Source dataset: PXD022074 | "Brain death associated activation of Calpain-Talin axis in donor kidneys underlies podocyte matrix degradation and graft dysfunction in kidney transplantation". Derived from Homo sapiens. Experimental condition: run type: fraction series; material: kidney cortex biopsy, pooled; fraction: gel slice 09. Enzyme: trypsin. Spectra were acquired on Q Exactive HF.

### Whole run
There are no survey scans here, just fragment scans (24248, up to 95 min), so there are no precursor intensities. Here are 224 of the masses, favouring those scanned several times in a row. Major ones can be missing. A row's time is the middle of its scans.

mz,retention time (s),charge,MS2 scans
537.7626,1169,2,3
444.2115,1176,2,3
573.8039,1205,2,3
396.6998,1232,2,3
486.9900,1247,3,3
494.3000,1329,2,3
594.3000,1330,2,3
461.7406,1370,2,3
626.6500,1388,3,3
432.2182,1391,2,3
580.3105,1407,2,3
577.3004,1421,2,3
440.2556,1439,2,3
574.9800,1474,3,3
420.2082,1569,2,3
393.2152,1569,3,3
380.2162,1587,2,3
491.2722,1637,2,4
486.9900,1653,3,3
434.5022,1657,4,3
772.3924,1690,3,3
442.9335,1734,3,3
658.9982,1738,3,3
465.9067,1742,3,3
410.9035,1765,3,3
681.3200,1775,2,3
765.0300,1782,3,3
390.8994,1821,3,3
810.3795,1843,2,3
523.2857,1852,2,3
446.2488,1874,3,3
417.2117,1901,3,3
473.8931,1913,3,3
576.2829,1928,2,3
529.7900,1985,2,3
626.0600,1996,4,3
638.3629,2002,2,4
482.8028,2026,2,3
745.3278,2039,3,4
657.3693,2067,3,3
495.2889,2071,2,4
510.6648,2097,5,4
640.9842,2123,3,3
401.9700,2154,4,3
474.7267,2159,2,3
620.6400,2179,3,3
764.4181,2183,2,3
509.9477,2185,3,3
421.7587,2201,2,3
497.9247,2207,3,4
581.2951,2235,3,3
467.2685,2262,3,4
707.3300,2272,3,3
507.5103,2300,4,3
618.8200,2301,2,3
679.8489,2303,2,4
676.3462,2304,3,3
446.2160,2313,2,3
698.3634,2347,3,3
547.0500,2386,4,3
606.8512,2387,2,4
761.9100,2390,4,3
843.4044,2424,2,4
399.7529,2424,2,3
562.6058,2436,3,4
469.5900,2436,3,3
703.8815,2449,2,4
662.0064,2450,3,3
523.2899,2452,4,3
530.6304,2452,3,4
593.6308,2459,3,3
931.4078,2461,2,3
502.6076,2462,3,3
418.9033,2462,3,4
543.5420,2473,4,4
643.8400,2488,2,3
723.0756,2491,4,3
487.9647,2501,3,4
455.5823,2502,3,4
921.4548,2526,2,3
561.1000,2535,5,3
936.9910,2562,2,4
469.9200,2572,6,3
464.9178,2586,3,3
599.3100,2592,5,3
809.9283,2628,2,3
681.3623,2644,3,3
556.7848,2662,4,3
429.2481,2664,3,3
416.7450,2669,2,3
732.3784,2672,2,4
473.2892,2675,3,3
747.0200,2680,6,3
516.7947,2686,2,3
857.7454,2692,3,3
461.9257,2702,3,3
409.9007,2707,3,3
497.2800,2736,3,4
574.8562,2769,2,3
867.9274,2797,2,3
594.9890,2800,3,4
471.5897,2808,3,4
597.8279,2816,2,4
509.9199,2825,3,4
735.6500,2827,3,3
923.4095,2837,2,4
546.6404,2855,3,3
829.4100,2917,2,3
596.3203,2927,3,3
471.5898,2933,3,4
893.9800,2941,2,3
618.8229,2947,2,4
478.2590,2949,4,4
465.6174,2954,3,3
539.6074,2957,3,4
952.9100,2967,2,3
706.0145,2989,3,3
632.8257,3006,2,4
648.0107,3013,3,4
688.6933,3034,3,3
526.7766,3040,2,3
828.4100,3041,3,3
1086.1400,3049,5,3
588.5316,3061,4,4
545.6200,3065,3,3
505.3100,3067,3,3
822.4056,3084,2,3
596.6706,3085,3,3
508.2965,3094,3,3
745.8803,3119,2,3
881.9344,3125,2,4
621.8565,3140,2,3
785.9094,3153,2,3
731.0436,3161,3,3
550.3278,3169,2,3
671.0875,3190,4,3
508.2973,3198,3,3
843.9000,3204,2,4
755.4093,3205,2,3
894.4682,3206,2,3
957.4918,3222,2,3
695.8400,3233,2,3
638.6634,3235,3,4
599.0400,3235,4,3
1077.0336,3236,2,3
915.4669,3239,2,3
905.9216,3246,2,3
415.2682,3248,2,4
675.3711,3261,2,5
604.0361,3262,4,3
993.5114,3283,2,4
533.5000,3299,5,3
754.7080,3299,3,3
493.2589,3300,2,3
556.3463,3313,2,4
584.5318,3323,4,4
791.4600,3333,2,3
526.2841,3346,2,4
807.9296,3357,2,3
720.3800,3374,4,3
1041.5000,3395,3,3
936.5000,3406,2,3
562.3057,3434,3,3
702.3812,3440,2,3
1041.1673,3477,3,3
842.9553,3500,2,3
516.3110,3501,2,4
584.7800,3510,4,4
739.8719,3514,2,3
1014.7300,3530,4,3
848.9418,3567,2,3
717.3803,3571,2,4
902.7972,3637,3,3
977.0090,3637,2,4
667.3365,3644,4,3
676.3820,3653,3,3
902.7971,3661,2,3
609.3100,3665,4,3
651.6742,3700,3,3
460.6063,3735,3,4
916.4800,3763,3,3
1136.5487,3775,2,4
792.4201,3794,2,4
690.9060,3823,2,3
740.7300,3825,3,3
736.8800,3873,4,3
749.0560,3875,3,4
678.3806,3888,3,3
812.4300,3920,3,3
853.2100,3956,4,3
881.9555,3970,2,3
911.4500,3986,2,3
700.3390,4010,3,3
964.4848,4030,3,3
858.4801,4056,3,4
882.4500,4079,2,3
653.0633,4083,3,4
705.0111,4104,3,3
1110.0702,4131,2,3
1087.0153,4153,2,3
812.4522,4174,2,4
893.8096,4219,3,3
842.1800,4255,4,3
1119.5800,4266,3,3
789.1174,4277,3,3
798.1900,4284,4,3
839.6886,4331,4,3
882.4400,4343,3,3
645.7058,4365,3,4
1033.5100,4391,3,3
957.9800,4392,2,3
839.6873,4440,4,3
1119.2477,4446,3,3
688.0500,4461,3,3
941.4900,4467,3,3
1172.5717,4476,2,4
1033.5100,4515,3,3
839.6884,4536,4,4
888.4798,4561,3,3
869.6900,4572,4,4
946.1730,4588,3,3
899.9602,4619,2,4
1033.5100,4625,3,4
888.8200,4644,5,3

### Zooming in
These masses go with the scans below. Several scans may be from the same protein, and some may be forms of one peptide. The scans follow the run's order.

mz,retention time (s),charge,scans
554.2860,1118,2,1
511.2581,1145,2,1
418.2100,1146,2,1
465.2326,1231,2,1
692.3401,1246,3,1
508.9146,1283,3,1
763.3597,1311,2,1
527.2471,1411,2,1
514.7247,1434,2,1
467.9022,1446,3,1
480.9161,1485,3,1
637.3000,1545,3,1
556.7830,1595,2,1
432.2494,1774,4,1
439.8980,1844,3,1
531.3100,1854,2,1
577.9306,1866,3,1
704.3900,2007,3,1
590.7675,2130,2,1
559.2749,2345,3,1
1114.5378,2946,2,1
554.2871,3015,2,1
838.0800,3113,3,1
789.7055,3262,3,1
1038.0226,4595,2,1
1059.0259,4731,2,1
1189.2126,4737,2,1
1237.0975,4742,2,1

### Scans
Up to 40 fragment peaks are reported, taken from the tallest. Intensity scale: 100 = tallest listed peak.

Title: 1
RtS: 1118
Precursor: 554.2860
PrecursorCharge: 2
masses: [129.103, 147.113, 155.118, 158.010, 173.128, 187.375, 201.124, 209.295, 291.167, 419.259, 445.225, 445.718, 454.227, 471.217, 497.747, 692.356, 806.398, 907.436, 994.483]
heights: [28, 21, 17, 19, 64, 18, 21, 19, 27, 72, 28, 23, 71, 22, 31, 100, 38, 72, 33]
Labelled peaks:
147.113  y1 +K
291.167  y3 +GS
419.259  y4 +K
692.356  y7 +SAD
806.398  y8 +N
907.436  y9 +T
454.227  y9^2
994.483  y10 +S
497.747  y10^2
201.124  b2 +LS
129.103  y1-H2O
445.225  y9-H2O^2
445.718  y9-NH3^2
173.128  a2
Best hit: LSTNSADKGSK
Reliability: near certain
Source protein: Amino acid transporter heavy chain SLC3A1 (SLC3A1, Q07837)

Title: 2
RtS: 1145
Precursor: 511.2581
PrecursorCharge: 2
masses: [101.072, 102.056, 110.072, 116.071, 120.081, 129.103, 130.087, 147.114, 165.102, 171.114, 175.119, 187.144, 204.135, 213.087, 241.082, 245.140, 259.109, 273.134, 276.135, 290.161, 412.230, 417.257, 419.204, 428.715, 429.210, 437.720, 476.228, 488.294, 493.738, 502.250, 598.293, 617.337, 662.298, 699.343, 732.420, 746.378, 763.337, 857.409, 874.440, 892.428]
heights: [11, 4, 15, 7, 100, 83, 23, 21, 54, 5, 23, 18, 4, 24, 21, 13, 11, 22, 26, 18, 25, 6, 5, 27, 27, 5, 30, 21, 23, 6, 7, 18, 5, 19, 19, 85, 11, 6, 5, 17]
Labelled peaks:
175.119  y1 +R
417.257  y3 +KN
488.294  y4 +A
617.337  y5 +E
746.378  y6 +E
874.440  y7 +Q
437.720  y7^2
276.135  b2 +FQ
857.409  y7-NH3
428.715  y7-H2O^2
429.210  y7-NH3^2
259.109  b2-NH3
502.250  p-H2O^2
101.072  Imm-Q
102.056  Imm-E
120.081  Imm-F
Best hit: FQEEAKNR
Reliability: near certain
Source protein: Threonine--tRNA ligase 1, cytoplasmic (TARS1, P26639) (or a close relative)

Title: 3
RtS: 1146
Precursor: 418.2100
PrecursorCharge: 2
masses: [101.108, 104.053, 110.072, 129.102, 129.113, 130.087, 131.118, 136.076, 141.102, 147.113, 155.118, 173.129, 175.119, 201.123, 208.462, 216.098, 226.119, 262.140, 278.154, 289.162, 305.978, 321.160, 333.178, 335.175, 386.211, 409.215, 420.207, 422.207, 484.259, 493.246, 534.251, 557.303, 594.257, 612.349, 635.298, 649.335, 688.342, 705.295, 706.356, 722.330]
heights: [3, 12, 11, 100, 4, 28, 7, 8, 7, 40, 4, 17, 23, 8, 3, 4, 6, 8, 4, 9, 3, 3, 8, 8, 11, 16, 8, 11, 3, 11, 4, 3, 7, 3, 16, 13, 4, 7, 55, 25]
Relative to scan 1, this peptide measures about 272.15 Da lighter. Recurring here: that scan's b2 and y1. Moved by the same mass: scan 1's y7 to 420.207 (y4 here), y8 to 534.251 (y5 here), y9 to 635.298 (y6 here), y10 to 722.330 (y7 here).
Labelled peaks:
147.113  y1 +K
262.140  y2 +D
333.178  y3 +A
420.207  y4 +S
534.251  y5 +N
635.298  y6 +T
722.330  y7 +S
201.123  b2 +LS
129.102  y1-H2O
130.087  y1-NH3
173.129  a2
101.108  Imm-K
Best hit: LSTNSADK
Reliability: near certain
Source protein: Amino acid transporter heavy chain SLC3A1 (SLC3A1, Q07837)

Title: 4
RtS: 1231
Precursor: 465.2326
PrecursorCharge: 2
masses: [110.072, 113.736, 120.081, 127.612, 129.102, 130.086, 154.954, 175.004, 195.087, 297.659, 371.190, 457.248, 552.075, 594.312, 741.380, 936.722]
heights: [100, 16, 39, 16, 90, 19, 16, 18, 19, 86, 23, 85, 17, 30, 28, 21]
Labelled peaks:
457.248  y4
594.312  y5 +H
297.659  y5^2
741.380  y6 +F
371.190  y6^2
195.087  internal HG
110.072  Imm-H
120.081  Imm-F
Best hit: STFHGQPR
Reliability: very likely
Source protein: MAP/microtubule affinity-regulating kinase 3 (MARK3, P27448)

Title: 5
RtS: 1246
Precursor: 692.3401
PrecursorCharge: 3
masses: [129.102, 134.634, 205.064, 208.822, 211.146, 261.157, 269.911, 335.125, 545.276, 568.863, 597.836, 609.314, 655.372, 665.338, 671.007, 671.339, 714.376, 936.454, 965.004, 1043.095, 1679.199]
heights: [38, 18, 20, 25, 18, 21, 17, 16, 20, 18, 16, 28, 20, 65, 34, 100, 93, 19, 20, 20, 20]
Labelled peaks:
261.157  y3 +GGK
545.276  y10^2
609.314  y12^2 +GA
714.376  y14^2 +PI
205.064  b2 +M(+15.99)G
936.454  b18^2
129.102  y1-H2O
671.007  p-CH4SO^3
Best hit: M(+15.99)GGEEKPIGAGEEKQKEGGK
Reliability: very likely
Source protein: Threonine--tRNA ligase 1, cytoplasmic (TARS1, P26639)

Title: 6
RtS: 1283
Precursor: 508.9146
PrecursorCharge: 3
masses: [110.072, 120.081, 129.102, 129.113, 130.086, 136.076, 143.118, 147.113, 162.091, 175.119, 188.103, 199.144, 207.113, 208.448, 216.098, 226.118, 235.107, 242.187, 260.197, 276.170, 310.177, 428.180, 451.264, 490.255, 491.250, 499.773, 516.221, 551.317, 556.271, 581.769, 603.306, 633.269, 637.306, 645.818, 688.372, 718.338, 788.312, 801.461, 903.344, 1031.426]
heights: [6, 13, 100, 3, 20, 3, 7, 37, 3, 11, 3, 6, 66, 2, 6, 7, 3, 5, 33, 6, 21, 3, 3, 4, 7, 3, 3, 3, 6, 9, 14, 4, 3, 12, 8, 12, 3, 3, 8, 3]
Labelled peaks:
147.113  y1 +K
260.197  y2 +L
603.306  y6
718.338  y7 +D
581.769  y11^2
645.818  y12^2 +K
235.107  b2 +SF
633.269  b12^2
129.102  y1-H2O
130.086  y1-NH3
242.187  y2-H2O
637.306  y12-NH3^2
207.113  a2
276.170  internal FK
120.081  Imm-F
Best hit: SFKDSNKDGNGDLK
Reliability: very likely
Source protein: Amino acid transporter heavy chain SLC3A1 (SLC3A1, Q07837)

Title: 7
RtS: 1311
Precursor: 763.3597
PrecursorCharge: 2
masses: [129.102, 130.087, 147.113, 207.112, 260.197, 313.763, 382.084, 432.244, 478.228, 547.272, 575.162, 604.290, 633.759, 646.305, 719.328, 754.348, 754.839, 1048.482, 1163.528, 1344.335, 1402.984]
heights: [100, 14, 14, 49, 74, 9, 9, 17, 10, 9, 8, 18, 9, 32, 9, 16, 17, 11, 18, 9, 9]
Compared with scan 6, the neutral mass is about 0.98 Da heavier. The peaks in common include scan 6's y1 and y2. Shifted by that mass, divided by the ion's charge: scan 6's b12^2 to 633.759, y6 to 604.290, y7 to 719.328, y12^2 to 646.305.
Labelled peaks:
147.113  y1 +K
260.197  y2 +L
432.244  y4 +GD
547.272  y5 +N(+0.98)
604.290  y6 +G
719.328  y7 +D
1048.482  y10 +SNK
1163.528  y11 +D
646.305  y12^2 +K
478.228  b4
633.759  b12^2
129.102  y1-H2O
130.087  y1-NH3
207.112  a2
754.348  p-H2O^2
754.839  p-NH3^2
Best hit: SFKDSNKDGN(+0.98)GDLK
Reliability: near certain
Source protein: Amino acid transporter heavy chain SLC3A1 (SLC3A1, Q07837)

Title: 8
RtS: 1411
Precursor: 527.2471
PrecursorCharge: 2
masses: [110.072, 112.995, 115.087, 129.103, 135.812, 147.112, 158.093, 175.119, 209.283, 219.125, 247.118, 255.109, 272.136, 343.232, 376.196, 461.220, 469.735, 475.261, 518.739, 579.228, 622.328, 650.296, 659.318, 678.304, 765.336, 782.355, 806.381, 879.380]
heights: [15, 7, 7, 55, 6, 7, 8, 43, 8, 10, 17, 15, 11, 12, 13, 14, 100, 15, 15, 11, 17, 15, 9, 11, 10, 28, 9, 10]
Labelled peaks:
175.119  y1 +R
376.196  y3 +SN
475.261  y4 +V
622.328  y5 +F
782.355  y6 +C(+57.02)
469.735  y7^2 +R
272.136  b2 +DR
579.228  b4 +C(+57.02)F
678.304  b5 +V
765.336  b6 +S
879.380  b7 +N
158.093  y1-NH3
461.220  y7-NH3^2
255.109  b2-NH3
518.739  p-NH3^2
Best hit: DRC(+57.02)FVSNR
Reliability: near certain
Source protein: Amino acid transporter heavy chain SLC3A1 (SLC3A1, Q07837)

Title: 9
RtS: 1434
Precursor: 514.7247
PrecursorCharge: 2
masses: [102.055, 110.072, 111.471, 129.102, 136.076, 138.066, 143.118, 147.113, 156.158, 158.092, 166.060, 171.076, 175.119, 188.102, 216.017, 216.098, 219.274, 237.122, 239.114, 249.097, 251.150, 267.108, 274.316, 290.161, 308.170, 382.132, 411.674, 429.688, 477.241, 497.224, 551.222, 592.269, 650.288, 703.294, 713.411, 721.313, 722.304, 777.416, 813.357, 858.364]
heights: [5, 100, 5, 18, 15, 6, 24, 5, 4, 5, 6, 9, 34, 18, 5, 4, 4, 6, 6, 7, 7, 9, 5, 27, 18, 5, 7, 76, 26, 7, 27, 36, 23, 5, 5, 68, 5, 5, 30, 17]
Labelled peaks:
175.119  y1 +R
551.222  y4 +C(+57.02)SE
650.288  y5 +V
813.357  y6 +Y
216.098  b2 +NT
158.092  y1-NH3
267.108  y4-H2O^2
188.102  a2
102.055  Imm-E
136.076  Imm-Y
Best hit: NTYVC(+57.02)SER
Reliability: likely
Source protein: MAP/microtubule affinity-regulating kinase 3 (MARK3, P27448), if the peptide is right

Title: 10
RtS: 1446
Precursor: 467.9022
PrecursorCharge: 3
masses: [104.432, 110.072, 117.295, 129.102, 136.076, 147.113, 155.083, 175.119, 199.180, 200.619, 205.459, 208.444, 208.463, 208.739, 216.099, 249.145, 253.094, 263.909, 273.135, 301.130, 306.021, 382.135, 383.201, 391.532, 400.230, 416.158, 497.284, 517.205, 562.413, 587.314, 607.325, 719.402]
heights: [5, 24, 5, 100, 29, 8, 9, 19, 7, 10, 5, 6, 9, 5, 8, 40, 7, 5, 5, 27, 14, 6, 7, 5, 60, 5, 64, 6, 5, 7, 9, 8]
Labelled peaks:
175.119  y1 +R
400.230  y4 +PAG
200.619  y4^2
497.284  y5 +P
249.145  y5^2
301.130  b2 +YH
416.158  b3 +D
517.205  b4 +T
383.201  y4-NH3
273.135  a2
253.094  internal HD
110.072  Imm-H
136.076  Imm-Y
Best hit: YHDTPYKPPAGR
Reliability: near certain
Source protein: Myogenesis-regulating glycosidase (MYORG, Q6NSJ0)

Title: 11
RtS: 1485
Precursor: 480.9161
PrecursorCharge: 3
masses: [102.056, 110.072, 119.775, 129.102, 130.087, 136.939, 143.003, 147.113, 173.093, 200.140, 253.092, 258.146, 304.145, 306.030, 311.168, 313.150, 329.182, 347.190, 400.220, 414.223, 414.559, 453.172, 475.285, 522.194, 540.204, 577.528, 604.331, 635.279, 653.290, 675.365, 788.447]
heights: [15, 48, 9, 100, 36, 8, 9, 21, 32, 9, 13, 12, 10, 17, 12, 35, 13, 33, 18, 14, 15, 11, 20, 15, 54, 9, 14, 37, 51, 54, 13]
Labelled peaks:
147.113  y1 +K
347.190  y3 +AE
475.285  y4 +K
604.331  y5 +E
675.365  y6 +A
788.447  y7 +L
414.223  y11^3
453.172  b4
540.204  b5 +S
653.290  b6 +I
129.102  y1-H2O
130.087  y1-NH3
258.146  y2-H2O
329.182  y3-H2O
522.194  b5-H2O
635.279  b6-H2O
173.093  a2
200.140  internal KA
253.092  internal HD
400.220  internal AEKA
102.056  Imm-E
110.072  Imm-H
414.559  y11^3 isotope
Best hit: AEHDSILAEKAEK
Reliability: near certain
Source protein: Threonine--tRNA ligase 1, cytoplasmic (TARS1, P26639)

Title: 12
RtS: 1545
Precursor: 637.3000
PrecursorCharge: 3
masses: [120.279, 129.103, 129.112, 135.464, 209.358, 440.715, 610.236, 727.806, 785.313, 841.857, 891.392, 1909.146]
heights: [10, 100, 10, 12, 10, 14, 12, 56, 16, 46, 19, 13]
Labelled peaks:
440.715  y6^2
727.806  y11^2
785.313  y12^2 +D
841.857  y13^2 +L
891.392  y14^2 +V
129.112  Imm-R
Best hit: KVLDANNC(+57.02)DYEQRER
Reliability: very likely
Source protein: MAP/microtubule affinity-regulating kinase 3 (MARK3, P27448)

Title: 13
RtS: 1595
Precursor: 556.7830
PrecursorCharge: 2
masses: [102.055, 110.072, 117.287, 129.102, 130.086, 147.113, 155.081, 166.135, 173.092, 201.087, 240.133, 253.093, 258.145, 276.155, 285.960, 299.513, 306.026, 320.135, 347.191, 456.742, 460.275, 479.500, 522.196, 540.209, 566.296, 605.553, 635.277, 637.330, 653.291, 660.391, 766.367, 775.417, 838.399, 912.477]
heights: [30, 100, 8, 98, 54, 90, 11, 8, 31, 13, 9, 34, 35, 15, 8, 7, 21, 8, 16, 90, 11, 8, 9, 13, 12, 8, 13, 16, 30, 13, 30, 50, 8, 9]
Compared with scan 11, this peptide measures about 328.18 Da lighter. Recurring here: scan 11's b5, b6, y1 and y3. Moved by the same mass: scan 11's y5 to 276.155 (y2 here), y7 to 460.275 (y4 here).
Labelled peaks:
147.113  y1 +K
276.155  y2 +E
347.191  y3 +A
460.275  y4 +L
660.391  y6 +SI
775.417  y7 +D
912.477  y8 +H
456.742  y8^2
201.087  b2 +AE
540.209  b5 +HDS
653.291  b6 +I
766.367  b7 +L
129.102  y1-H2O
130.086  y1-NH3
258.145  y2-H2O
320.135  b3-H2O
522.196  b5-H2O
635.277  b6-H2O
173.092  a2
253.093  internal HD
102.055  Imm-E
110.072  Imm-H
Best hit: AEHDSILAEK
Reliability: near certain
Source protein: Threonine--tRNA ligase 1, cytoplasmic (TARS1, P26639)

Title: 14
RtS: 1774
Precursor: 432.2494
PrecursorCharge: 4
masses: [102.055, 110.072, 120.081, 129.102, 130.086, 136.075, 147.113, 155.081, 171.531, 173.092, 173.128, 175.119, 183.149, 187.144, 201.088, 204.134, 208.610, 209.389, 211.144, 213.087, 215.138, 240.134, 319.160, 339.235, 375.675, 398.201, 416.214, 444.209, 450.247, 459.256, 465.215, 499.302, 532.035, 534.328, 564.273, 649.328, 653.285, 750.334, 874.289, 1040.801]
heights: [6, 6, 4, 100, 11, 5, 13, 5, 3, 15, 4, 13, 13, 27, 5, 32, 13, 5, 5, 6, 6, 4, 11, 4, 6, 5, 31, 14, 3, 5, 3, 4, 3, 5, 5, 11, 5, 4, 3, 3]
Labelled peaks:
147.113  y1 +K
204.134  y2 +G
319.160  y3 +D
416.214  y4 +P
208.610  y4^2
534.328  y10^2
201.088  b2 +AE
444.209  b4 +KD
129.102  y1-H2O
130.086  y1-NH3
398.201  y4-H2O
173.092  a2
459.256  internal KDSK
102.055  Imm-E
Best hit: AEKDSKPIKVTLPDGK
Reliability: very likely
Source protein: Threonine--tRNA ligase 1, cytoplasmic (TARS1, P26639)

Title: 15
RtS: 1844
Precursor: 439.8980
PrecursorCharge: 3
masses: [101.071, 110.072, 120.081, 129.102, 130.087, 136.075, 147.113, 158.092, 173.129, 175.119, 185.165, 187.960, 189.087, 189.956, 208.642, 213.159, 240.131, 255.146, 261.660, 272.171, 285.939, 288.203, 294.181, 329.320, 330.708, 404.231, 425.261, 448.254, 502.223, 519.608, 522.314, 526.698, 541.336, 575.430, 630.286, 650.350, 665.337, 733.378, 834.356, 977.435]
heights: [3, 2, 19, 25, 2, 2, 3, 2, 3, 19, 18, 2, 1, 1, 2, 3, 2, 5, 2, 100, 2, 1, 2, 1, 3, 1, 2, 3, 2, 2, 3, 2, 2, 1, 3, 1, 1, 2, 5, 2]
Labelled peaks:
175.119  y1 +R
272.171  y2 +P
502.223  y4 +DD
630.286  y5 +Q
977.435  y8 +EAF
213.159  b2 +LV
541.336  b5 +KEA
158.092  y1-NH3
255.146  y2-NH3
185.165  a2
101.071  Imm-Q
120.081  Imm-F
Best hit: LVKEAFQDDPR
Reliability: near certain
Source protein: Cullin-5 (CUL5, Q93034)

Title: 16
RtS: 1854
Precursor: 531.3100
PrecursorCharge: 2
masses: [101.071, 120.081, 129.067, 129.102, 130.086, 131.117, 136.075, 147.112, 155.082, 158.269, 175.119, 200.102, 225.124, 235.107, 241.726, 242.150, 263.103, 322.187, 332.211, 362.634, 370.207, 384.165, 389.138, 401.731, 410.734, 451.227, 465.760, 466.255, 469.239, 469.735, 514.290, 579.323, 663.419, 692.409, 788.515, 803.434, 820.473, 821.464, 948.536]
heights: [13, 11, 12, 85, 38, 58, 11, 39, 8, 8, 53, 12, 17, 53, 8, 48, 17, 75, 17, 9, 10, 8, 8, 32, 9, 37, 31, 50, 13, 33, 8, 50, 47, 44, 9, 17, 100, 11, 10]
Labelled peaks:
175.119  y1 +R
322.187  y2 +F
451.227  y3 +E
579.323  y4 +K
692.409  y5 +L
820.473  y6 +Q
410.734  y6^2
948.536  y7 +Q
242.150  b2 +LQ
370.207  b3 +Q
803.434  y6-NH3
401.731  y6-H2O^2
465.760  y7-H2O^2
466.255  y7-NH3^2
225.124  b2-NH3
101.071  Imm-Q
120.081  Imm-F
Best hit: LQQLKEFR
Reliability: near certain
Source protein: Threonine--tRNA ligase 1, cytoplasmic (TARS1, P26639)

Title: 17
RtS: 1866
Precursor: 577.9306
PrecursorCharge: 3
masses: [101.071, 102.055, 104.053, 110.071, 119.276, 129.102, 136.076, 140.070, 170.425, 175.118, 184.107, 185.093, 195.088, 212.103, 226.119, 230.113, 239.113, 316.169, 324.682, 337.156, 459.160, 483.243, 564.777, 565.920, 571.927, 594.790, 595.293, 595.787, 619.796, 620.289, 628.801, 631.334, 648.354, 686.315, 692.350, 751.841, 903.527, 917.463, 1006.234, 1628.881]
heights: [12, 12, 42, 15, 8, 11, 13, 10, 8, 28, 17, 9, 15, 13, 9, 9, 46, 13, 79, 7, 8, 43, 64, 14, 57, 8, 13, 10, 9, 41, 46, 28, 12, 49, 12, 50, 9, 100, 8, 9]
Labelled peaks:
175.118  y1 +R
648.354  y5
324.682  y5^2
483.243  y8^2 +STE
564.777  y9^2 +Y
628.801  y10^2 +Q
686.315  y11^2 +D
751.841  y12^2 +M
230.113  b2 +QT
631.334  y5-NH3
316.169  y5-NH3^2
619.796  y10-H2O^2
620.289  y10-NH3^2
212.103  b2-H2O
459.160  b4-NH3
101.071  a1
571.927  p-H2O^3
102.055  Imm-E
104.053  Imm-M
136.076  Imm-Y
Best hit: QTMDQYSTEPGRYR
Reliability: near certain
Source protein: Amino acid transporter heavy chain SLC3A1 (SLC3A1, Q07837)

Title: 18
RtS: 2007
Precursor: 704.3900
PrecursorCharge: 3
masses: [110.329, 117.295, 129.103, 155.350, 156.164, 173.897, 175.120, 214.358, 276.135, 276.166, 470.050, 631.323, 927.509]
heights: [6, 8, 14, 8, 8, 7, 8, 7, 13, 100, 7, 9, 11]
Labelled peaks:
175.120  y1 +R
276.166  y2 +T
Best hit: QTFKIPGPLMADFIFKTR at M+1
Reliability: toss-up
Source protein: ADAMTS-like protein 3 (ADAMTSL3, P82987), if the peptide is right

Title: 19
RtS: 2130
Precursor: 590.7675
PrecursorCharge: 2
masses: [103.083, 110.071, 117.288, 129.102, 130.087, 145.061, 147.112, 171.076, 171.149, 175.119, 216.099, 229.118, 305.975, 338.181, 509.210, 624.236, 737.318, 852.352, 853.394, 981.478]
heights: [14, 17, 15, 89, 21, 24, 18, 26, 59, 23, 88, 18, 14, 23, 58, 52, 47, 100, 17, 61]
Labelled peaks:
175.119  y1 +R
509.210  y4 +SC(+57.02)S
624.236  y5 +D
737.318  y6 +L
852.352  y7 +D
145.061  b2 +SG
216.099  b3 +A
229.118  internal LD
Best hit: SGALDLDSC(+57.02)SR
Reliability: near certain
Source protein: Myogenesis-regulating glycosidase (MYORG, Q6NSJ0)

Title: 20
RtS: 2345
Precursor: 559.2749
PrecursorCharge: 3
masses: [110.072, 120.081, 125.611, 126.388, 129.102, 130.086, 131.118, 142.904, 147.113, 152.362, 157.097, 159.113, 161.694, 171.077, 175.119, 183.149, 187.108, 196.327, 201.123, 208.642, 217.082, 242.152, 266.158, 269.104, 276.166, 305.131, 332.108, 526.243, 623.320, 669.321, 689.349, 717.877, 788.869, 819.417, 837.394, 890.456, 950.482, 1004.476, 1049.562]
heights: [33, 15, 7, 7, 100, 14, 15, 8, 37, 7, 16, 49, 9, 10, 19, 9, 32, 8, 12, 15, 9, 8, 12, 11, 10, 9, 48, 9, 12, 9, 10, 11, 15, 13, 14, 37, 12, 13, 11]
Labelled peaks:
147.113  y1 +K
819.417  y6
890.456  y7 +A
623.320  y10^2 +LNQ
788.869  y13^2 +SED
187.108  b2 +VS
1004.476  b9
129.102  y1-H2O
130.086  y1-NH3
266.158  y2-H2O
526.243  y4-H2O
159.113  a2
217.082  internal SE
269.104  internal MH
332.108  internal SED
110.072  Imm-H
120.081  Imm-F
Best hit: VSEDLNQAFKEMHK
Reliability: near certain
Source protein: Cullin-5 (CUL5, Q93034)

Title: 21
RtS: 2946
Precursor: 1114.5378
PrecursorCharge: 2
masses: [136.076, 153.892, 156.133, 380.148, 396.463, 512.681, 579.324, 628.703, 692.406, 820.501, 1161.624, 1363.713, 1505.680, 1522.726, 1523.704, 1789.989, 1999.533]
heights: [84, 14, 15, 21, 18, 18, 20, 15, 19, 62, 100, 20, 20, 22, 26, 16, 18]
Labelled peaks:
579.324  y4
692.406  y5 +L
820.501  y6 +K
1161.624  y9 +PED
1522.726  y12 +C(+57.02)SN
380.148  b3 +ESY
136.076  Imm-Y
Best hit: ESYVNLC(+57.02)SNPEDKLQIYR
Reliability: very likely
Source protein: Cullin-5 (CUL5, Q93034)

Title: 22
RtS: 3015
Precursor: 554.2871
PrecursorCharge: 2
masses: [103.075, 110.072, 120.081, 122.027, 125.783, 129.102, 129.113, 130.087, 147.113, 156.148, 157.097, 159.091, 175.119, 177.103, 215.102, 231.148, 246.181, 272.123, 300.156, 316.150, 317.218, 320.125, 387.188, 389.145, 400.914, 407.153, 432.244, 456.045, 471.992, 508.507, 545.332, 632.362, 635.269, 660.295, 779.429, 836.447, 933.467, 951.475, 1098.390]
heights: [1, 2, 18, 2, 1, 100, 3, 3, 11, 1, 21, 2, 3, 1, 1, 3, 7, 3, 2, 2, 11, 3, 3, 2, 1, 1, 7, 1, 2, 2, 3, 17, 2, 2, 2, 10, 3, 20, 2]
Labelled peaks:
147.113  y1 +K
246.181  y2 +V
317.218  y3 +A
432.244  y4 +D
545.332  y5 +L
632.362  y6 +S
779.429  y7 +F
836.447  y8 +G
951.475  y9 +D
157.097  b2 +GV
272.123  b3 +D
130.087  y1-NH3
933.467  y9-H2O
129.102  a2
215.102  internal VD
300.156  internal LDA
316.150  internal SLD
320.125  internal DGF
387.188  internal SLDA
407.153  internal DGFS
120.081  Imm-F
Best hit: GVDGFSLDAVK
Reliability: near certain
Source protein: Amino acid transporter heavy chain SLC3A1 (SLC3A1, Q07837)

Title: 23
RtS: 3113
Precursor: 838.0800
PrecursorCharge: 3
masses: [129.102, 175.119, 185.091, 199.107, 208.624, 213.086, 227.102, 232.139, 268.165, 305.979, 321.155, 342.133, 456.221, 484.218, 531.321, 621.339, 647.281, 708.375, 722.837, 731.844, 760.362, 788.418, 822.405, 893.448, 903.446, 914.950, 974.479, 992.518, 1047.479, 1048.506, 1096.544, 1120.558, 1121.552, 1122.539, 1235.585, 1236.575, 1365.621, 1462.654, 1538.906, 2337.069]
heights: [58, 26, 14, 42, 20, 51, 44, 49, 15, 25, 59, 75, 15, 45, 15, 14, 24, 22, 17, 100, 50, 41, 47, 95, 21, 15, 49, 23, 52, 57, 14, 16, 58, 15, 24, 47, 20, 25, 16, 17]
Labelled peaks: none
Best hit: unknown

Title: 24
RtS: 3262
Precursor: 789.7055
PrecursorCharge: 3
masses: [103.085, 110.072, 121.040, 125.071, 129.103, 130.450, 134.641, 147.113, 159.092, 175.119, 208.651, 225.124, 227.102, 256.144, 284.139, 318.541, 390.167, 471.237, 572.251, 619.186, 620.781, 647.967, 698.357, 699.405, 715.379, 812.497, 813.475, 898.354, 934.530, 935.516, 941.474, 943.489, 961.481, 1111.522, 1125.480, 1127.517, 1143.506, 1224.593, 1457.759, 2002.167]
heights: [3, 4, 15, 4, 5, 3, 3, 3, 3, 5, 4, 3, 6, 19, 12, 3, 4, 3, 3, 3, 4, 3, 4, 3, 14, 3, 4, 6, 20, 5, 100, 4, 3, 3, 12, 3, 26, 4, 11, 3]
Labelled peaks:
175.119  y1 +R
715.379  y5
941.474  y7 +PE
471.237  y7^2
1224.593  y9 +PW
961.481  y16^2
1143.506  b12
572.251  b12^2
620.781  b13^2 +P
698.357  y5-NH3
227.102  internal PE
256.144  internal PW-CO
284.139  internal PW
390.167  internal PEY
159.092  Imm-W
Best hit: EGSGDGGRAELNPWPEYIYTR
Reliability: very likely
Source protein: Threonine--tRNA ligase 1, cytoplasmic (TARS1, P26639)

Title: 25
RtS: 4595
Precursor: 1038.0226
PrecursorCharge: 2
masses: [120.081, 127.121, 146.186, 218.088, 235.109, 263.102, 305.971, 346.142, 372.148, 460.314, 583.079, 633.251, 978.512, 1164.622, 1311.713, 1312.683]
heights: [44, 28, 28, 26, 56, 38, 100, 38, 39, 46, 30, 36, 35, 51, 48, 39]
Labelled peaks:
460.314  y4
978.512  y8
1164.622  y10 +SV
1311.713  y11 +F
263.102  b2 +DF
346.142  b3-H2O
633.251  b6-H2O
235.109  a2
372.148  internal NQE
120.081  Imm-F
Best hit: DFTEGTLFSVNQEFSLIK
Reliability: very likely
Source protein: Cullin-5 (CUL5, Q93034)

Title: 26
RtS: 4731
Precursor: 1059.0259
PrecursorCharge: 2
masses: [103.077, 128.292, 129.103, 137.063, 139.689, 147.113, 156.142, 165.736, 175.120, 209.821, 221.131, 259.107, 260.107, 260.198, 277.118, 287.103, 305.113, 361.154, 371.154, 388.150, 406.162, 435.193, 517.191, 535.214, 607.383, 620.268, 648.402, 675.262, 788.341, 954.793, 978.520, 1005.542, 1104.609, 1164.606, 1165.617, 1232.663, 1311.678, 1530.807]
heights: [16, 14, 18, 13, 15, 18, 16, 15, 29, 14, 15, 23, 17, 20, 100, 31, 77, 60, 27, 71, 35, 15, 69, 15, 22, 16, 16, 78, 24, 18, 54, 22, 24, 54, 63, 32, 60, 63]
Labelled peaks:
147.113  y1 +K
260.198  y2 +I
607.383  y5 +FSL
978.520  y8 +NQE
1311.678  y11 +FSV
305.113  b2 +(+42.01)-DF
406.162  b3 +T
535.214  b4 +E
129.103  y1-H2O
287.103  b2-H2O
388.150  b3-H2O
517.191  b4-H2O
675.262  b6-H2O
788.341  b7-H2O
277.118  a2
Best hit: (+42.01)-DFTEGTLFSVNQEFSLIK
Reliability: very likely
Source protein: Cullin-5 (CUL5, Q93034)

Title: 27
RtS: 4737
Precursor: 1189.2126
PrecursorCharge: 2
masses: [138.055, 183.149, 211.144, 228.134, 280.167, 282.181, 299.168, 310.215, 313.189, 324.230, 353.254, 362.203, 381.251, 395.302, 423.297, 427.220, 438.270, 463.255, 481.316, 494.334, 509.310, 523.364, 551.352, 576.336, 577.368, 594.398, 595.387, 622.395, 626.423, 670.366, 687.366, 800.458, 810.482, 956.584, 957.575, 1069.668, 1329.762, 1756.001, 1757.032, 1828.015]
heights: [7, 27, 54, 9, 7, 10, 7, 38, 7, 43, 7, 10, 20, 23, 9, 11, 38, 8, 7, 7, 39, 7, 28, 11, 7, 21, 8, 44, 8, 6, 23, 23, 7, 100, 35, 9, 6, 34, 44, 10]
Labelled peaks:
362.203  y3 +SQK
463.255  y4 +T
576.336  y5 +L
956.584  y9
1069.668  y10 +I
1756.001  y16
211.144  b2 +LP
324.230  b3 +L
423.297  b4 +V
551.352  b5 +Q
622.395  b6 +A
183.149  a2
395.302  a4
523.364  a5
594.398  a6
228.134  internal VQ
282.181  internal IPA
310.215  internal PLV
381.251  internal PALV
427.220  internal PSLE
438.270  internal PLVQ
494.334  internal PALVL
509.310  internal PLVQA
Best hit: LPLVQAPSLEFLIPALVLTSQK
Reliability: very likely
Source protein: Solute carrier family 23 member 3 (SLC23A3, Q6PIS1)

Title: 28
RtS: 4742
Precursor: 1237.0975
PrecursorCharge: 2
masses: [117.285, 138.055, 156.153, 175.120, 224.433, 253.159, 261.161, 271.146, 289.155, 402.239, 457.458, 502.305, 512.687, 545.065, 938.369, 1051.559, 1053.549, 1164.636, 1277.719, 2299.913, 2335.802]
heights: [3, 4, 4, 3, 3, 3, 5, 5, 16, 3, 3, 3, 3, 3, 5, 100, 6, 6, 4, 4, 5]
Labelled peaks:
175.120  y1 +R
1051.559  y8
1164.636  y9 +I
1277.719  y10 +L
289.155  b2 +(+42.01)-VF
402.239  b3 +I
938.369  b7
271.146  b2-H2O
261.161  a2
Best hit: (+42.01)-VFIM(+15.99)DNC(+57.02)EELIPEYLNFIR
Reliability: toss-up
Source protein: Heat shock protein HSP 90-alpha (HSP90AA1, P07900), if the peptide is right

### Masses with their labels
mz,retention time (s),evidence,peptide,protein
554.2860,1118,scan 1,LSTNSADKGSK,SLC3A1
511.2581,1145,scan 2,FQEEAKNR,TARS1 (or a close relative)
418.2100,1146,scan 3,LSTNSADK,SLC3A1
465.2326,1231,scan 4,STFHGQPR,MARK3
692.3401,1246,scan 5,M(+15.99)GGEEKPIGAGEEKQKEGGK,TARS1
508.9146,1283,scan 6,SFKDSNKDGNGDLK,SLC3A1
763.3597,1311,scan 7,SFKDSNKDGN(+0.98)GDLK,SLC3A1
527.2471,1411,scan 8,DRC(+57.02)FVSNR,SLC3A1
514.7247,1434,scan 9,NTYVC(+57.02)SER (uncertain),"MARK3, if the peptide is right"
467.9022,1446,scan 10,YHDTPYKPPAGR,MYORG
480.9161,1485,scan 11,AEHDSILAEKAEK,TARS1
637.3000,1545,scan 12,KVLDANNC(+57.02)DYEQRER,MARK3
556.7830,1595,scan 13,AEHDSILAEK,TARS1
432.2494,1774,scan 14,AEKDSKPIKVTLPDGK,TARS1
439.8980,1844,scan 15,LVKEAFQDDPR,CUL5
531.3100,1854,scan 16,LQQLKEFR,TARS1
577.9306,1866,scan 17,QTMDQYSTEPGRYR,SLC3A1
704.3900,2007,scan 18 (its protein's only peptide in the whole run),QTFKIPGPLMADFIFKTR at M+1 (only a guess),"ADAMTSL3, if the peptide is right (rests on one peptide)"
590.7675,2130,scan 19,SGALDLDSC(+57.02)SR,MYORG
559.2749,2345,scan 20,VSEDLNQAFKEMHK,CUL5
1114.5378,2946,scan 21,ESYVNLC(+57.02)SNPEDKLQIYR,CUL5
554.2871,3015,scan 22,GVDGFSLDAVK,SLC3A1
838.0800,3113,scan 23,unknown,-
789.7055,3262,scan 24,EGSGDGGRAELNPWPEYIYTR,TARS1
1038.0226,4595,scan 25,DFTEGTLFSVNQEFSLIK,CUL5
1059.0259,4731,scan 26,(+42.01)-DFTEGTLFSVNQEFSLIK,CUL5
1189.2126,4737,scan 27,LPLVQAPSLEFLIPALVLTSQK,SLC23A3
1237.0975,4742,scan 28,(+42.01)-VFIM(+15.99)DNC(+57.02)EELIPEYLNFIR (only a guess),"HSP90AA1, if the peptide is right"

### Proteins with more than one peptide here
- Scans 1, 3, 6, 7, 8, 17 and 22: 6 peptides of Amino acid transporter heavy chain SLC3A1 (SLC3A1, Q07837). These scans cover residues 130-143, 307-317, 366-379, 622-632 and 664-671 of its 685 residues.
- Scans 2, 5, 11, 13, 14, 16 and 24: 7 peptides of Threonine--tRNA ligase 1, cytoplasmic (TARS1, P26639). These scans cover residues 13-32, 37-57, 66-91, 314-321 and 708-715 of its 723 residues. 1 of the peptides could also come from a close relative.
- Scans 4 and 12: 2 peptides of MAP/microtubule affinity-regulating kinase 3 (MARK3, P27448). These scans cover residues 563-570 and 681-695 of its 753 residues. Scan 9 may belong here too.
- Scans 10 and 19: 2 peptides of Myogenesis-regulating glycosidase (MYORG, Q6NSJ0). These scans cover residues 117-127 and 262-273 of its 714 residues.
- Scans 15, 20, 21, 25 and 26: 4 peptides of Cullin-5 (CUL5, Q93034). These scans cover residues 182-199, 354-364, 502-515 and 659-676 of its 780 residues.